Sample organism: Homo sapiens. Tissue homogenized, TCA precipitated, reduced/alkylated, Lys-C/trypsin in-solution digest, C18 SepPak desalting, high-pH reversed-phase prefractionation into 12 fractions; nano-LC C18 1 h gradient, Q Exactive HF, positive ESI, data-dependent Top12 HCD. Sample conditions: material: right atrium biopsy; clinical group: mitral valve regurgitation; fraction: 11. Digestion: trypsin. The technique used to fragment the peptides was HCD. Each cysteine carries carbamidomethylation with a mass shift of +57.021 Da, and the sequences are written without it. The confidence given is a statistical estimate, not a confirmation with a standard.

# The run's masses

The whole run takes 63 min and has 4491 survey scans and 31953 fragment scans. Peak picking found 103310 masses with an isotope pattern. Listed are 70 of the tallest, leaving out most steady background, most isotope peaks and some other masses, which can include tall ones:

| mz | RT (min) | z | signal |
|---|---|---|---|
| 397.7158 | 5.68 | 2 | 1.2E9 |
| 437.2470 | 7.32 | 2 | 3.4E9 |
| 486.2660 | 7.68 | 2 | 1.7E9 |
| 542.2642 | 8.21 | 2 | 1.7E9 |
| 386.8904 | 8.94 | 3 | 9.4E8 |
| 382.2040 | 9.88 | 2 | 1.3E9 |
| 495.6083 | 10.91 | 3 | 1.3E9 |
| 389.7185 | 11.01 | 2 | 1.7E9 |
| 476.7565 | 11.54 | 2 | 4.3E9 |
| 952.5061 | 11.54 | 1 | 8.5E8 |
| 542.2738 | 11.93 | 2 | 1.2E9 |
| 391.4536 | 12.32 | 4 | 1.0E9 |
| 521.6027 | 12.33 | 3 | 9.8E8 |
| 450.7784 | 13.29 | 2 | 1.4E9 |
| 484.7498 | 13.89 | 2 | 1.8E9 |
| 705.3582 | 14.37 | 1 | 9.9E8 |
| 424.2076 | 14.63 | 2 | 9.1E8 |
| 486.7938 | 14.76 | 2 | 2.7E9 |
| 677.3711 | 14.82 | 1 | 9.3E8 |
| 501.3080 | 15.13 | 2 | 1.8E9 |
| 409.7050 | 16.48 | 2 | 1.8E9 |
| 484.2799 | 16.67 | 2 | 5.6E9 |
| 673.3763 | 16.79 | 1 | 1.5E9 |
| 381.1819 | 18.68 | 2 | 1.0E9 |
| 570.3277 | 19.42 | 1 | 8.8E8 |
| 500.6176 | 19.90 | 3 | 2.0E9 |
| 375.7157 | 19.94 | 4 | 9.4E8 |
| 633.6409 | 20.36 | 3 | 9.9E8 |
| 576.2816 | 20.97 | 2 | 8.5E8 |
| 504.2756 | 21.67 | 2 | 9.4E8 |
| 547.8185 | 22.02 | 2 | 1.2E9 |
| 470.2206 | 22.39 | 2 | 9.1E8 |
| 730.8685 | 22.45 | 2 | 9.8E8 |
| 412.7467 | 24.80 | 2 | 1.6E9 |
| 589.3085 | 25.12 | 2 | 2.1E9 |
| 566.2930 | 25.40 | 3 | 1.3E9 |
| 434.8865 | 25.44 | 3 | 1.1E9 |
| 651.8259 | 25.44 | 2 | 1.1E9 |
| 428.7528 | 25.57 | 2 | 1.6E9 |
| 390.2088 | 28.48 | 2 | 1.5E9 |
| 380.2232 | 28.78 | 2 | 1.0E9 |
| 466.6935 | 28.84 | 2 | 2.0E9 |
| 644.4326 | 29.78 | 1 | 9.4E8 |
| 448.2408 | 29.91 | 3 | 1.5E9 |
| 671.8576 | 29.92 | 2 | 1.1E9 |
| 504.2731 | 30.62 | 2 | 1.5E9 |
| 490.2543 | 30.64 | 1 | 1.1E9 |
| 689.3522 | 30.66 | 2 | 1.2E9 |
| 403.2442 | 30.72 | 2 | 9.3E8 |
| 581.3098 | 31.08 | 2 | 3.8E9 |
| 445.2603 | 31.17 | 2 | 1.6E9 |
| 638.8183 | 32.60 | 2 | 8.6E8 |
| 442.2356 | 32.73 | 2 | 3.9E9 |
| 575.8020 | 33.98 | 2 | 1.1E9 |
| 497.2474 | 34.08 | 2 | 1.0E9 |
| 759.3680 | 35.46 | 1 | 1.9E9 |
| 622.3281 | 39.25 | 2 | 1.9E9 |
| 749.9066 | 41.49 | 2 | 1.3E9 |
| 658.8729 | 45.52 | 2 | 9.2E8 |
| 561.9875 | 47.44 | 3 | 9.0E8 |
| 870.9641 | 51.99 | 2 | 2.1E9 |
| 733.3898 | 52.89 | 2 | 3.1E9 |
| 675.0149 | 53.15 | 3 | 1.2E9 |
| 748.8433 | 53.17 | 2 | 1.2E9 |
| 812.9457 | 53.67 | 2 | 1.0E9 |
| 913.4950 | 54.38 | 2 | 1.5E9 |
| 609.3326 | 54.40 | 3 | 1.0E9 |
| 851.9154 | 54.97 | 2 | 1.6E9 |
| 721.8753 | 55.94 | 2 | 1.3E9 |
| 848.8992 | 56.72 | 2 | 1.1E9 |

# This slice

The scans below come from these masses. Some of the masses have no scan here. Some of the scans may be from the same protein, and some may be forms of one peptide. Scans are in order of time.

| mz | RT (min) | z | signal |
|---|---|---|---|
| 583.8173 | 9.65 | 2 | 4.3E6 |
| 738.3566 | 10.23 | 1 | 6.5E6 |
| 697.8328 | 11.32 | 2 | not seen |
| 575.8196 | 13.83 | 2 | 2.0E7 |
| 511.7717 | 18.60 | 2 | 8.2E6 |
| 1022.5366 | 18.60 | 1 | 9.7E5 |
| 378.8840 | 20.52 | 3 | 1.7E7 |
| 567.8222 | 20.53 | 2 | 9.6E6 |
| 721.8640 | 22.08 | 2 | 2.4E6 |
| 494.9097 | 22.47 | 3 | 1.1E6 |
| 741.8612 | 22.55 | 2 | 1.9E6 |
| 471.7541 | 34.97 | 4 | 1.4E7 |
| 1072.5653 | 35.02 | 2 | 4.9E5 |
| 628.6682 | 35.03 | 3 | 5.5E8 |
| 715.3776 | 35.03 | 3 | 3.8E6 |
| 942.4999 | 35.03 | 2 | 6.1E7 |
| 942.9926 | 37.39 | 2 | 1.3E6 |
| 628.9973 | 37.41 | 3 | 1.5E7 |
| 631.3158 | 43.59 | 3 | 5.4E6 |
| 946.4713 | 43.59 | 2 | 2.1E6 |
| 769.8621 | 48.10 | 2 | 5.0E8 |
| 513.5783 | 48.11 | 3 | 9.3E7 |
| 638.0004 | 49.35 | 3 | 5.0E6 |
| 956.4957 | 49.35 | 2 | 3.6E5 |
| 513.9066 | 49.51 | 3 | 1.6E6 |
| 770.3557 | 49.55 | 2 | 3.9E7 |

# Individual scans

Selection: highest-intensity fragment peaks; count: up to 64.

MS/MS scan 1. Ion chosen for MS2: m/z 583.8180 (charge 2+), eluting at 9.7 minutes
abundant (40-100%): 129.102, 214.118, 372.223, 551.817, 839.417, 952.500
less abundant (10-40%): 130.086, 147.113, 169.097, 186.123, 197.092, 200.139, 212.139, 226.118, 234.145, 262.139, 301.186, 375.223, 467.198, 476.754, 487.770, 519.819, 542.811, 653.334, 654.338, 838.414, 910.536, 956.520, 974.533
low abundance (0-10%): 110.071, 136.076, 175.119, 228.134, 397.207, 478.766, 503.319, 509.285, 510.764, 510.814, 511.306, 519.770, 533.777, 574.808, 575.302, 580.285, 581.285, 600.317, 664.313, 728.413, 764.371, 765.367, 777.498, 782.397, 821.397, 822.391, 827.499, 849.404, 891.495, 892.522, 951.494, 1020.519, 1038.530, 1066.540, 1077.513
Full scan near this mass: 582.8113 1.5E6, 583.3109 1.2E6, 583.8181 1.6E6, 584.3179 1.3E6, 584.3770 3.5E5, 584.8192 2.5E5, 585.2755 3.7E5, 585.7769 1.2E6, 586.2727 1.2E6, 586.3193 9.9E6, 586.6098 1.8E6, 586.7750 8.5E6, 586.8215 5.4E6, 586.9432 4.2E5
Best candidate: KM(ox)QM(ox)LKLDK 0.90
Peak identities: 129.102 y1-H2O, 130.086 y1-NH3, 147.113 y1, 212.139 b2-CH4SO, 262.139 y2, 375.223 y3, 487.770 y8-CH4SO^2, 503.319 y4, 510.764 b8^2, 519.770 y8^2, 551.817 precursor-CH4SO^2, 574.808 precursor-H2O^2, 575.302 precursor-NH3^2, 600.317 b5-CH4SO, 664.313 b5, 728.413 b6-CH4SO, 827.499 y7-CH4SO, 891.495 y7, 956.520 b8-CH4SO, 974.533 y8-CH4SO, 1020.519 b8, 1038.530 y8

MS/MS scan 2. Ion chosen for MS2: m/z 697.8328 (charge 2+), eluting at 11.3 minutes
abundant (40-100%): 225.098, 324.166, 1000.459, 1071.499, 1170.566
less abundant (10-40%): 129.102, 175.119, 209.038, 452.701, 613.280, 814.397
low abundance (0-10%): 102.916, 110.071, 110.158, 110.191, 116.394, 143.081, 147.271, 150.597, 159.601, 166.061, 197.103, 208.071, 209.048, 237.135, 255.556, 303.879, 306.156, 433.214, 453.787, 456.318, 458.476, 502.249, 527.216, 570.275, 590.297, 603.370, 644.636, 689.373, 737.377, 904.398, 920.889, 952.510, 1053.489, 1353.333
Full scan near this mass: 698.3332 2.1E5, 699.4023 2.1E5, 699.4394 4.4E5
Best candidate: SHVAGQ(deam)MLHGGGSR 0.98
Peak identities: 110.071 immonium H, 175.119 y1, 197.103 a2, 225.098 b2, 237.135 int. HV, 306.156 b3-H2O, 324.166 b3, 433.214 y5, 570.275 y6, 814.397 y8, 1000.459 y10, 1053.489 y11-H2O, 1071.499 y11, 1170.566 y12

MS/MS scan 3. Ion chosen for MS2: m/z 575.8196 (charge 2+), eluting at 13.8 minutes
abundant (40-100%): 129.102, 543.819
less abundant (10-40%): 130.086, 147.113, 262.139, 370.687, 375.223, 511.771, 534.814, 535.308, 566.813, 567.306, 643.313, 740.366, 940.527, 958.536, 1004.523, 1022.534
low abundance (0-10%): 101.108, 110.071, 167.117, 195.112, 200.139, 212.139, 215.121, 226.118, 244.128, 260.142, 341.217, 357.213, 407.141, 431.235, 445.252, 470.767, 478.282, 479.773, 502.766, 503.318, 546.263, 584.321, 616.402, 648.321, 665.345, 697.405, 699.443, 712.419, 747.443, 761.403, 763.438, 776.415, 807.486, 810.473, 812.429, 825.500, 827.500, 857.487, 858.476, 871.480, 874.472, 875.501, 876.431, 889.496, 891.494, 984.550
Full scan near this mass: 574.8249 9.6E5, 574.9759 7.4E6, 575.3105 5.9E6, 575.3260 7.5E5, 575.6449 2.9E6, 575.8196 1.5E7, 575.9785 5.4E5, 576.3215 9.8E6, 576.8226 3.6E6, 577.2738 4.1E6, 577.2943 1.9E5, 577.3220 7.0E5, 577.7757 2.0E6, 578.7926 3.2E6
Against scan 1, the neutral mass is about 16.00 Da lighter. The peaks in common include scan 1's y1, y2, y3, y4 and y7. Moved by the same mass, divided by the ion's charge: scan 1's b5 to 648.321, b8 to 1004.523, b8^2 to 502.766, y8 to 1022.534, y8^2 to 511.771.
Best candidate: KMQM(ox)LKLDK 0.55; else KM(ox)QMLKLDK 0.40
The site of the modification is ambiguous.
Peak identities (top candidate): 101.108 a1, 129.102 y1-H2O, 130.086 y1-NH3, 147.113 y1, 244.128 y2-H2O, 260.142 b2, 262.139 y2, 357.213 y3-H2O, 375.223 y3, 407.141 int. MQM(ox), 445.252 b7^2, 479.773 y8-CH4SO^2, 502.766 b8^2, 503.318 y4, 511.771 y8^2, 543.819 precursor-CH4SO^2, 566.813 precursor-H2O^2, 567.306 precursor-NH3^2, 584.321 b5-CH4SO, 616.402 y5, 648.321 b5, 699.443 y6-CH4SO, 712.419 b6-CH4SO, 763.438 y6, 776.415 b6, 825.500 b7-CH4SO, 827.500 y7-CH4SO, 871.480 b7-H2O, 874.472 y7-NH3, 889.496 b7, 891.494 y7, 940.527 b8-CH4SO, 958.536 y8-CH4SO, 1004.523 b8, 1022.534 y8
Looks chimeric with: AKIQDKEGIPPDQQR, 3+, precursor 574.98. Ions: 200.139 b2, 431.235 y3, 546.263 y4, 643.313 y5, 740.366 y6

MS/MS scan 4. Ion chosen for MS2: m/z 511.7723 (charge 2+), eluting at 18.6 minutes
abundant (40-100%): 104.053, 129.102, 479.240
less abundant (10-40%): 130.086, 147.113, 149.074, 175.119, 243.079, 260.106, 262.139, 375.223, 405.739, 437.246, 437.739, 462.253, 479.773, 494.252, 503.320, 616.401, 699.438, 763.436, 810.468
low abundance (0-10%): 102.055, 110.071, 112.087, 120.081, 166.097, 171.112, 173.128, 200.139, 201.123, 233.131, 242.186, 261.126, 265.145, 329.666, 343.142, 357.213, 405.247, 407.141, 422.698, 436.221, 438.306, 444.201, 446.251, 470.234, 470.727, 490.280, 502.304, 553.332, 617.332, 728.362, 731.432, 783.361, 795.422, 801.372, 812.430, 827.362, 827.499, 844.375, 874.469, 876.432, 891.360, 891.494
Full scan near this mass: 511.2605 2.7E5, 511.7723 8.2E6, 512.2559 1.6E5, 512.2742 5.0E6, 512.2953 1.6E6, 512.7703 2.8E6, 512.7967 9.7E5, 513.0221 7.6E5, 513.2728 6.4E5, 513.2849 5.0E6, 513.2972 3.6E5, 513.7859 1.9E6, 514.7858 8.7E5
Against scan 1, the neutral mass is about 144.09 Da lighter. Shared peaks include scan 1's y1, y2, y3, y4 and y7. Shifted by that mass: that scan's b8 to 876.432 (b7 here).
Best candidate: MQM(ox)LKLDK 0.99
Peak identities: 104.053 immonium M, 129.102 y1-H2O, 130.086 y1-NH3, 147.113 y1, 233.131 int. M(ox)L-CO, 242.186 int. LK, 243.079 b2-NH3, 260.106 b2, 261.126 int. M(ox)L, 262.139 y2, 343.142 b3-CH4SO, 357.213 y3-H2O, 375.223 y3, 407.141 b3, 437.246 y7-H2O^2, 437.739 y7-NH3^2, 446.251 y7^2, 479.773 precursor-CH4SO^2, 502.304 int. M(ox)LKL, 503.320 y4, 616.401 y5, 699.438 y6-CH4SO, 763.436 y6, 812.430 b7-CH4SO, 827.499 y7-CH4SO, 874.469 y7-NH3, 876.432 b7, 891.494 y7

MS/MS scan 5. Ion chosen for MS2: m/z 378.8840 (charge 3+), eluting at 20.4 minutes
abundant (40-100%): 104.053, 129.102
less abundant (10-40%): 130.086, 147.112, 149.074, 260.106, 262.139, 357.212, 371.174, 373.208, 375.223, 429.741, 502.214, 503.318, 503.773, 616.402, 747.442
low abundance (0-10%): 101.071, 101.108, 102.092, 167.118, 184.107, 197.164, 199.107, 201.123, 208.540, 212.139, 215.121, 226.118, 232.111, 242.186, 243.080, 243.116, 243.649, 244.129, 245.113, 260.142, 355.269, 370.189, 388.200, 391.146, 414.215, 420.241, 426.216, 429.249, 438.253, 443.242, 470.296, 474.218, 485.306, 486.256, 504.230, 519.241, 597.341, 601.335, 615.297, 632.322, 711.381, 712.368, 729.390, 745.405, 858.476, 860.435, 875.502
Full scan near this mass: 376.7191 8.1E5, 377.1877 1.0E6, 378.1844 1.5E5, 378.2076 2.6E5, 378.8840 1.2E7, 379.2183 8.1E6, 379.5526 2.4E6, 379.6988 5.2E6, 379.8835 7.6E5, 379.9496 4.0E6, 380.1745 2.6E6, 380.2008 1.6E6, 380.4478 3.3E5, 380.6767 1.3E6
Compared with scan 1, this peptide measures about 31.99 Da lighter. Shared peaks include that scan's y1, y2, y3 and y4. Moved by the same mass, divided by the ion's charge: that scan's b5 to 632.322, y8^2 to 503.773.
Best candidate: KMQMLKLDK 0.99
Peak identities: 101.071 immonium Q, 101.108 a1, 104.053 immonium M, 129.102 y1-H2O, 130.086 y1-NH3, 147.112 y1, 232.111 int. MQ-CO, 242.186 int. LK, 243.116 b2-NH3, 243.649 y4-NH3^2, 244.129 y2-H2O, 245.113 y2-NH3, 260.106 int. MQ, 260.142 b2, 262.139 y2, 355.269 int. LKL, 357.212 y3-H2O, 370.189 b3-H2O, 371.174 b3-NH3, 373.208 precursor-NH3^3, 375.223 y3, 388.200 b3, 391.146 int. MQM, 429.249 y7-H2O^2, 429.741 y7-NH3^2, 438.253 y7^2, 470.296 int. LKLD, 485.306 y4-H2O, 486.256 b8-NH3^2, 502.214 b4-NH3, 503.318 y4, 503.773 y8^2, 504.230 int. MQML, 519.241 b4, 615.297 b5-NH3, 616.402 y5, 632.322 b5, 747.442 y6, 858.476 y7-NH3, 875.502 y7

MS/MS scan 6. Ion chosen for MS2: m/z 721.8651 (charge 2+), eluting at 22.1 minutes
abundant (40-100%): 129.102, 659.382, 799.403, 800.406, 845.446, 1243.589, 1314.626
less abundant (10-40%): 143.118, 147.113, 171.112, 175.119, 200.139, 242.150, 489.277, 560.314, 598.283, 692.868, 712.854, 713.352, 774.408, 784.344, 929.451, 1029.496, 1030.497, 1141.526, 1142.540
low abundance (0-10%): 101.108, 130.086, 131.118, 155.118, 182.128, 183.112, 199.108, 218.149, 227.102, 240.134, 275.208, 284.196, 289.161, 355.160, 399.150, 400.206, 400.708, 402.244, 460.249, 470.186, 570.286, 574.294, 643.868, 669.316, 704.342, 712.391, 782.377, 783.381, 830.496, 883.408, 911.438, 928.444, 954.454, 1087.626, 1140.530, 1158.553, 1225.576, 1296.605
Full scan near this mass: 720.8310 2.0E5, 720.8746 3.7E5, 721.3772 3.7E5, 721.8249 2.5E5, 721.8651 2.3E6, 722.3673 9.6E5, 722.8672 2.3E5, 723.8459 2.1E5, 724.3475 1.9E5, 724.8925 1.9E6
Best candidate: KATD(-h2o)AEADVASLNR 0.75; else KATDAE(-h2o)ADVASLNR 0.15
The site of the modification is ambiguous.
Peak identities (top candidate): 101.108 a1, 143.118 int. VA-CO, 171.112 int. VA, 175.119 y1, 182.128 b2-H2O, 183.112 b2-NH3, 200.139 b2, 289.161 y2, 399.150 int. TD(-h2o)AE, 402.244 y3, 489.277 y4, 560.314 y5, 570.286 a6, 598.283 b6, 659.382 y6, 669.316 b7, 712.854 precursor-H2O^2, 713.352 precursor-NH3^2, 774.408 y7, 784.344 b8, 845.446 y8, 883.408 b9, 954.454 b10, 1142.540 y11, 1225.576 y12-H2O, 1243.589 y12, 1296.605 y13-H2O, 1314.626 y13

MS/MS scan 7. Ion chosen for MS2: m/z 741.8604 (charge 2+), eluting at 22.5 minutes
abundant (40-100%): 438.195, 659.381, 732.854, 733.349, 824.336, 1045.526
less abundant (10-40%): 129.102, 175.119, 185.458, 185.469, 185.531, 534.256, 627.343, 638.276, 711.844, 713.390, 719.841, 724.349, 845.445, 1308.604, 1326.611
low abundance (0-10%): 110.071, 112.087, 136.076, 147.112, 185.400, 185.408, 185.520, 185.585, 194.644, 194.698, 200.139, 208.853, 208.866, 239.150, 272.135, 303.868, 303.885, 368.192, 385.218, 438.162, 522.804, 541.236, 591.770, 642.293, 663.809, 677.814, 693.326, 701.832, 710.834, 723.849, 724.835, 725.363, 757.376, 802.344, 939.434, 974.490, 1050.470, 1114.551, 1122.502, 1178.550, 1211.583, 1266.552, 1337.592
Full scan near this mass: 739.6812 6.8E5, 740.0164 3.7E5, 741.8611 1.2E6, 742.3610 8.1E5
Best candidate: KATDAEADVASLNR and a sodium ion in place of a proton (+21.982 Da), position not fixed by the fragments 0.90
Peak identities: 112.087 immonium R-NH3, 175.119 y1, 200.139 b2, 272.135 y2-NH3, 385.218 y3-NH3, 438.195 b4, 541.236 b11^2, 591.770 y11^2, 638.276 b6, 642.293 y12^2, 659.381 y6, 677.814 y13^2, 732.854 precursor-H2O^2, 733.349 precursor-NH3^2, 757.376 y7-NH3, 824.336 b8, 845.445 y8, 974.490 y9, 1045.526 y10, 1266.552 y12-NH3, 1308.604 b13, 1337.592 y13-NH3

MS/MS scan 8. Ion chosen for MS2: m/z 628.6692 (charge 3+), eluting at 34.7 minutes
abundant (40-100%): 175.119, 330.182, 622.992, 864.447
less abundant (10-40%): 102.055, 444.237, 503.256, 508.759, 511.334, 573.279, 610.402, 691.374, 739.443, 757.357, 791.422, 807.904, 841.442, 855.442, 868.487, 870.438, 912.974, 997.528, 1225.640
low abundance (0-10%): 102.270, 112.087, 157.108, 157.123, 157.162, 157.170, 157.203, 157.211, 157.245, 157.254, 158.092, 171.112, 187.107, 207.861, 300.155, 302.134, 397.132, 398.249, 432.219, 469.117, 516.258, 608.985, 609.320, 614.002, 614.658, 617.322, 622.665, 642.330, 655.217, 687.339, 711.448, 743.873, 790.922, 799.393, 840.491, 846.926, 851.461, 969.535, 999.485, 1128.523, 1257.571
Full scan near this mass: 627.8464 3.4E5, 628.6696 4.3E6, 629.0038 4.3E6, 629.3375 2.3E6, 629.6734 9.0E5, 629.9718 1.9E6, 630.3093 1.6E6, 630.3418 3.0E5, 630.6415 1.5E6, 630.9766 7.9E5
Best candidate: RIQLVEEELDRAQER 0.99
Peak identities: 102.055 immonium E, 112.087 immonium R-NH3, 157.108 y1-H2O, 158.092 y1-NH3, 175.119 y1, 330.182 y5^2, 398.249 b3, 432.219 y3, 444.237 y7^2, 503.256 y4, 508.759 y8^2, 511.334 b4, 573.279 y9^2, 610.402 b5, 622.665 precursor-H2O^3, 622.992 precursor-NH3^3, 642.330 y5-NH3, 687.339 y11^2, 691.374 b11^2, 711.448 a6, 739.443 b6, 743.873 y12^2, 757.357 y6-NH3, 790.922 b13^2, 791.422 b13^2 M+1, 799.393 y13-NH3^2, 807.904 y13^2, 840.491 a7, 846.926 b14-NH3^2, 851.461 b7-NH3, 855.442 b14^2, 864.447 y14^2, 868.487 b7, 870.438 y7-NH3, 969.535 a8, 997.528 b8, 999.485 y8-NH3, 1128.523 y9-NH3, 1225.640 b10, 1257.571 y10-NH3

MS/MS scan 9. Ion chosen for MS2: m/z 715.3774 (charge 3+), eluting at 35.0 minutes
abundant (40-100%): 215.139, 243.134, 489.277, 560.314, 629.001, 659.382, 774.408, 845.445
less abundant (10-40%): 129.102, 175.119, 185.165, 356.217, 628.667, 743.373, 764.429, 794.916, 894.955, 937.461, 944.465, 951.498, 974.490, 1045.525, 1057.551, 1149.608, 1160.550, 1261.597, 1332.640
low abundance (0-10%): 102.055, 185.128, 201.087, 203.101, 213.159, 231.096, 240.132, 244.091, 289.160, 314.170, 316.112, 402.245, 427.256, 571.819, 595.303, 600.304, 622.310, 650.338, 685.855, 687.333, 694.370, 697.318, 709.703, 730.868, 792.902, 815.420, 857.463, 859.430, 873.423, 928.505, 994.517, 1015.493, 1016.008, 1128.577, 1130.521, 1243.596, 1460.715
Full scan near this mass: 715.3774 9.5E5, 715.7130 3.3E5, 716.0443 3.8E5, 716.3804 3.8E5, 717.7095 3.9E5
Relative to scan 7, the neutral mass is about 661.40 Da heavier. Shared peaks include scan 7's y1, y6, y8, y9 and y10.
Best candidate: LELAEKKATDAEADVASLNR 0.99
Peak identities: 102.055 immonium E, 175.119 y1, 185.128 int. LA, 201.087 int. AE, 215.139 a2, 243.134 b2, 289.160 y2, 314.170 int. ELA, 316.112 int. DAE, 356.217 b3, 402.245 y3, 427.256 b4, 489.277 y4, 560.314 y5, 650.338 b12^2, 659.382 y6, 685.855 b13^2, 709.703 precursor-NH3^3, 730.868 y14^2, 743.373 b14^2, 774.408 y7, 792.902 b15^2, 794.916 y15^2, 845.445 y8, 859.430 y16^2, 894.955 y17^2, 951.498 y18^2, 974.490 y9, 1045.525 y10, 1160.550 y11, 1243.596 y12-H2O, 1261.597 y12, 1332.640 y13

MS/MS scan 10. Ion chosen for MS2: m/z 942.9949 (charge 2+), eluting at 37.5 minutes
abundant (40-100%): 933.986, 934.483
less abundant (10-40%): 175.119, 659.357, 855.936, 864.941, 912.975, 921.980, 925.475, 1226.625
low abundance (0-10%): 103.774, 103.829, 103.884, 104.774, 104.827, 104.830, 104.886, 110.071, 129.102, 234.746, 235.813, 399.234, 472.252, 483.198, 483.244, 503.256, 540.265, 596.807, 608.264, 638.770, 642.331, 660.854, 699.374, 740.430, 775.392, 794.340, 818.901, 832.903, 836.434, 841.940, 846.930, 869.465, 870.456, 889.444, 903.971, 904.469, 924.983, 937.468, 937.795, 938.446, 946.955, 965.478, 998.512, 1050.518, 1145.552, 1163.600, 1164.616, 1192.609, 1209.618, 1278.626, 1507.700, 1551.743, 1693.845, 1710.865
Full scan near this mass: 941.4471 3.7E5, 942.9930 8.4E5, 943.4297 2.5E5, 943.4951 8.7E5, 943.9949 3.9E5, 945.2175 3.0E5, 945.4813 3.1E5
Against scan 8, this peptide measures about 0.99 Da heavier. Recurring here: scan 8's y1 and y4. Moved by the same mass: scan 8's b3 to 399.234, b6 to 740.430, b7 to 869.465, b8 to 998.512, b10 to 1226.625.
Best candidate: RIQ(deam)LVEEELDRAQER 0.98
Peak identities: 175.119 y1, 399.234 b3, 503.256 y4, 642.331 y5-NH3, 659.357 y5, 740.430 b6, 846.930 b14-H2O^2, 855.936 b14^2, 864.941 y14^2, 869.465 b7, 933.986 precursor-H2O^2, 934.483 precursor-NH3^2, 998.512 b8, 1145.552 y9, 1226.625 b10, 1693.845 b14-NH3, 1710.865 b14

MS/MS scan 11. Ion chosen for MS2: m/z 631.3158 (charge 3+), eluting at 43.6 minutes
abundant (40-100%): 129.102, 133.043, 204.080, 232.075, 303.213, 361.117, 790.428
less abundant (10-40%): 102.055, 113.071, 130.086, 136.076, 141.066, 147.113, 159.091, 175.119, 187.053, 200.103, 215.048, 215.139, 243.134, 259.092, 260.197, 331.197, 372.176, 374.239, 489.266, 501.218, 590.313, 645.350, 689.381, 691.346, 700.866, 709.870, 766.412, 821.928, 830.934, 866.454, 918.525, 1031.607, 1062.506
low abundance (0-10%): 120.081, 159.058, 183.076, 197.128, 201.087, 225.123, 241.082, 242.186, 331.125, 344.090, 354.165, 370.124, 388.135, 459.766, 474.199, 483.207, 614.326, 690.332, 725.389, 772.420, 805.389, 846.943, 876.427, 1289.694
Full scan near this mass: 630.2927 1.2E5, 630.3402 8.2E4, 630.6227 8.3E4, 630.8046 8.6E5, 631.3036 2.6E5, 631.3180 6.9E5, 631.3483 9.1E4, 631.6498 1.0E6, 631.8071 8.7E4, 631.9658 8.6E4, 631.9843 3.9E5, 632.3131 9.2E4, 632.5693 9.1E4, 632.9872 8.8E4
Best candidate: CAELEEELKTVTN(deam)NLK 0.90; else CAELEEELKTVTNN(deam)LK 0.05
The site of the modification is ambiguous.
Peak identities (top candidate): 102.055 immonium E, 129.102 y1-H2O, 130.086 y1-NH3, 133.043 a1, 147.113 y1, 183.076 int. AE-H2O, 201.087 int. AE, 204.080 a2, 215.139 int. EL-CO, 225.123 int. EL-H2O, 232.075 b2, 241.082 int. EE-H2O, 242.186 y2-H2O, 243.134 int. EL, 259.092 int. EE, 260.197 y2, 331.125 int. TN(deam)N, 354.165 int. ELE-H2O, 361.117 b3, 370.124 int. EEE-H2O, 372.176 int. ELE, 374.239 y3, 388.135 int. EEE, 459.766 y8^2, 474.199 b4, 489.266 y4, 501.218 int. ELEE, 590.313 y5, 645.350 y11^2, 689.381 y6, 700.866 y12-H2O^2, 709.870 y12^2, 766.412 y13^2, 772.420 y7-H2O, 790.428 y7, 821.928 y14-H2O^2, 830.934 y14^2, 866.454 y15^2, 918.525 y8, 1031.607 y9, 1289.694 y11

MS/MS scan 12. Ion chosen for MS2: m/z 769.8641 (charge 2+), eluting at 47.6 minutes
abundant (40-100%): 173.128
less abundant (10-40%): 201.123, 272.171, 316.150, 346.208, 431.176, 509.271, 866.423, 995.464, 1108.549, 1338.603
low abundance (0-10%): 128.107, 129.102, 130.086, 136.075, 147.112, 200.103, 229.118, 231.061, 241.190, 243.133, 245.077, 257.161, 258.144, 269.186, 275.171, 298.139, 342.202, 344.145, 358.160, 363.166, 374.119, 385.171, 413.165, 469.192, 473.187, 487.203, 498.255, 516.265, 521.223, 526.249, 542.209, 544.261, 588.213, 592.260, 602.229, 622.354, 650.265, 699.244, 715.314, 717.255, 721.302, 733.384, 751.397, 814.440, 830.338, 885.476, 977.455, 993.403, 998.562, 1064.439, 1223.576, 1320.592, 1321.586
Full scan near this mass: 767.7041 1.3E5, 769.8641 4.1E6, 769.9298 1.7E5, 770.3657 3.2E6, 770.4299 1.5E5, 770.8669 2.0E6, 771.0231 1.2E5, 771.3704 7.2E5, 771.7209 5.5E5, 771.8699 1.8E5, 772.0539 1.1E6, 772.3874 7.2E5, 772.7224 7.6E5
Best candidate: SIDDLEDELYAQK 0.99
Peak identities: 129.102 y1-H2O, 130.086 y1-NH3, 136.075 immonium Y, 147.112 y1, 173.128 a2, 200.103 int. AQ, 201.123 b2, 229.118 int. ID, 231.061 int. DD, 243.133 int. LE, 245.077 int. ED, 257.161 y2-H2O, 258.144 y2-NH3, 275.171 y2, 298.139 b3-H2O, 316.150 b3, 344.145 int. IDD, 346.208 y3, 358.160 int. DLE, 363.166 int. YAQ, 374.119 int. EDE, 413.165 b4-H2O, 431.176 b4, 473.187 int. DDLE, 487.203 int. LEDE, 509.271 y4, 516.265 a5, 521.223 int. DELY, 526.249 b5-H2O, 544.261 b5, 622.354 y5, 733.384 y6-H2O, 751.397 y6, 866.423 y7, 977.455 y8-H2O, 995.464 y8, 1108.549 y9, 1223.576 y10, 1320.592 y11-H2O, 1321.586 y11-NH3, 1338.603 y11

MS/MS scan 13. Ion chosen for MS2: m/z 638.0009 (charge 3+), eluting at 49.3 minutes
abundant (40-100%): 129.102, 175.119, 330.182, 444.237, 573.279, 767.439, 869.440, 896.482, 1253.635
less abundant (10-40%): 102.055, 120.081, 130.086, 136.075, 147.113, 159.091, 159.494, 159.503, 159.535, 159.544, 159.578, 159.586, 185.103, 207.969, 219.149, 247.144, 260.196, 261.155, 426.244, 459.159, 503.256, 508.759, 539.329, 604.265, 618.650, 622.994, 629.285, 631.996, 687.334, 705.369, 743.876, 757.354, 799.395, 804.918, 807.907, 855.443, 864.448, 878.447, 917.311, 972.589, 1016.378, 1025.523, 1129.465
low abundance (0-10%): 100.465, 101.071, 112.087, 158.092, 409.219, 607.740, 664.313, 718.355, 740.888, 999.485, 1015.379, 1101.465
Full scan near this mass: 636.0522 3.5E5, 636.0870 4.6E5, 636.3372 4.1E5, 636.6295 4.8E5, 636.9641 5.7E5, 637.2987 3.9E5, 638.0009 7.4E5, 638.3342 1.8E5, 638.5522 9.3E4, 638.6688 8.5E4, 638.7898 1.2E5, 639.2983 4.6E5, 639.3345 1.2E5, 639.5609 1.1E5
Relative to scan 8, this peptide measures about 28.00 Da heavier. Recurring here: scan 8's y5^2, y7^2, y8^2, y9^2, y11^2, y12^2, y13^2 and y14^2. Moved by the same mass: scan 8's b3 to 426.244, b4 to 539.329, b6 to 767.439, b7 to 896.482, b8 to 1025.523.
Best candidate: (fo)-RIQLVEEELDRAQER 0.85; else other 0.15
Peak identities: 101.071 immonium Q, 102.055 immonium E, 112.087 immonium R-NH3, 158.092 y1-NH3, 175.119 y1, 185.103 b1, 330.182 y5^2, 409.219 b3-NH3, 426.244 b3, 444.237 y7^2, 503.256 y4, 508.759 y8^2, 539.329 b4, 573.279 y9^2, 629.285 y10-NH3^2, 631.996 precursor-H2O^3, 687.334 y11^2, 705.369 b11^2, 740.888 b12^2, 743.876 y12^2, 757.354 y6-NH3, 767.439 b6, 799.395 y13-NH3^2, 804.918 b13^2, 807.907 y13^2, 855.443 y14-H2O^2, 864.448 y14^2, 869.440 b14^2, 896.482 b7, 999.485 y8-NH3, 1025.523 b8, 1253.635 b10

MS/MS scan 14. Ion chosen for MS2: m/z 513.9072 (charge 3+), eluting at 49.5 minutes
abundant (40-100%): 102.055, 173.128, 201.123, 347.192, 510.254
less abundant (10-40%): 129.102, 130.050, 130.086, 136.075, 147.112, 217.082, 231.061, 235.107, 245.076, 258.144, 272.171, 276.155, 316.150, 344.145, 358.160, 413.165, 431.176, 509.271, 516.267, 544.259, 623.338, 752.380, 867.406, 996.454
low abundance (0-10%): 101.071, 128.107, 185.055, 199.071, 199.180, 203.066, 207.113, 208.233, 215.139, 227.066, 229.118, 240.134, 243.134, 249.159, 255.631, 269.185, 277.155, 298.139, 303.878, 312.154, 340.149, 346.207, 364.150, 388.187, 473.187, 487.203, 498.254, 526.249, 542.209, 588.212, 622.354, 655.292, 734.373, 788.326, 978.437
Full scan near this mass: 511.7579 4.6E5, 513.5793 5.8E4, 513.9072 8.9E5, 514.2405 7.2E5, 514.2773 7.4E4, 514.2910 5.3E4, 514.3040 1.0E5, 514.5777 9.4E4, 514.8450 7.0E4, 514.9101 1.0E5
Against scan 12, the neutral mass is about 0.99 Da heavier. The peaks in common include scan 12's b2, b3, b4, b5 and y1. Moved by the same mass: scan 12's y2 to 276.155, y3 to 347.192, y4 to 510.254, y5 to 623.338, y6 to 752.380.
Best candidate: SIDDLEDELYAQ(deam)K 0.99
Peak identities: 102.055 immonium E, 129.102 y1-H2O, 130.086 y1-NH3, 136.075 immonium Y, 147.112 y1, 173.128 a2, 201.123 b2, 203.066 int. DD-CO, 207.113 int. YA-CO, 215.139 int. LE-CO, 217.082 int. ED-CO, 227.066 int. ED-H2O, 229.118 int. ID, 231.061 int. DD, 235.107 int. YA, 243.134 int. LE, 245.076 int. ED, 249.159 int. LY-CO, 255.631 y4^2, 258.144 y2-H2O, 276.155 y2, 277.155 int. LY, 298.139 b3-H2O, 316.150 b3, 340.149 int. DLE-H2O, 344.145 int. IDD, 347.192 y3, 358.160 int. DLE, 364.150 int. YAQ(deam), 413.165 b4-H2O, 431.176 b4, 473.187 int. DDLE, 487.203 int. LEDE, 510.254 y4, 516.267 a5, 526.249 b5-H2O, 544.259 b5, 623.338 y5, 655.292 b6-H2O, 734.373 y6-H2O, 752.380 y6, 788.326 b7, 867.406 y7, 978.437 y8-H2O, 996.454 y8

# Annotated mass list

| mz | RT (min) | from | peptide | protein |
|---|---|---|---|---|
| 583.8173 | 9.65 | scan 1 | KM(ox)QM(ox)LKLDK | TPM1 (or a close relative) |
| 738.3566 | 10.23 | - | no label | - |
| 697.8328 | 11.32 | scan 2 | SHVAGQ(deam)MLHGGGSR | CRAT |
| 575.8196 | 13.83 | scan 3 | KMQM(ox)LKLDK (site uncertain) | TPM1 (or a close relative) |
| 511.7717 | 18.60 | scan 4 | MQM(ox)LKLDK | TPM1 (or a close relative) |
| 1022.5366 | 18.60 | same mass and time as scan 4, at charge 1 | MQM(ox)LKLDK | TPM1 (or a close relative) |
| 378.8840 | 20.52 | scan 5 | KMQMLKLDK | TPM1 (or a close relative) |
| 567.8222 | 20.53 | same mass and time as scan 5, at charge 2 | KMQMLKLDK | TPM1 (or a close relative) |
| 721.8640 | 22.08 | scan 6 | KATD(-h2o)AEADVASLNR (site uncertain) | TPM1 (or a close relative) |
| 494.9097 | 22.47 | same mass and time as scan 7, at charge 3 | KATDAEADVASLNR with a sodium ion in place of a proton (+21.982 Da) (unlocalised) | TPM1 (or a close relative) |
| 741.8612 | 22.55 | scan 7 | KATDAEADVASLNR and a sodium ion in place of a proton (+21.982 Da), position not fixed by the fragments | TPM1 (or a close relative) |
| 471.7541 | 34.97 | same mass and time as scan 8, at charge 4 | RIQLVEEELDRAQER | TPM1 (or a close relative) |
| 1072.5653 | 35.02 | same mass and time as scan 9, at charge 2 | LELAEKKATDAEADVASLNR | TPM1 |
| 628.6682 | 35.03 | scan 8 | RIQLVEEELDRAQER | TPM1 (or a close relative) |
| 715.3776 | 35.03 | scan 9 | LELAEKKATDAEADVASLNR | TPM1 |
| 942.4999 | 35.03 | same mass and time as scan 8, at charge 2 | RIQLVEEELDRAQER | TPM1 (or a close relative) |
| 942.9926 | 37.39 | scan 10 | RIQ(deam)LVEEELDRAQER | TPM1 (or a close relative) |
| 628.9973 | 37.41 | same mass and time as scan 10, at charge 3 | RIQ(deam)LVEEELDRAQER | TPM1 (or a close relative) |
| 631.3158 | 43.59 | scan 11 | CAELEEELKTVTN(deam)NLK (site uncertain) | TPM1 |
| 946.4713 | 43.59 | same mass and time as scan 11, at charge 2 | CAELEEELKTVTN(deam)NLK (site uncertain) | TPM1 |
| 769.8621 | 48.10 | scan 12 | SIDDLEDELYAQK | TPM1 |
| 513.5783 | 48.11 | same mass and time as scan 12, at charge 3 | SIDDLEDELYAQK | TPM1 |
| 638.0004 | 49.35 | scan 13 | (fo)-RIQLVEEELDRAQER | TPM1 (or a close relative) |
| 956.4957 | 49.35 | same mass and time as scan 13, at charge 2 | (fo)-RIQLVEEELDRAQER | TPM1 (or a close relative) |
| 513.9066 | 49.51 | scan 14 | SIDDLEDELYAQ(deam)K | TPM1 |
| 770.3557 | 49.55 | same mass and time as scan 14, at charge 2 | SIDDLEDELYAQ(deam)K | TPM1 |

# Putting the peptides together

- Scans 1, 3, 4, 5, 6, 7, 8, 9, 10, 11, 12, 13 and 14: 7 peptides of Tropomyosin alpha-1 chain (TPM1, P09493). These scans cover residues 7-15, 71-105, 190-205 and 252-264 of its 284 residues. 4 of the peptides could also come from a close relative.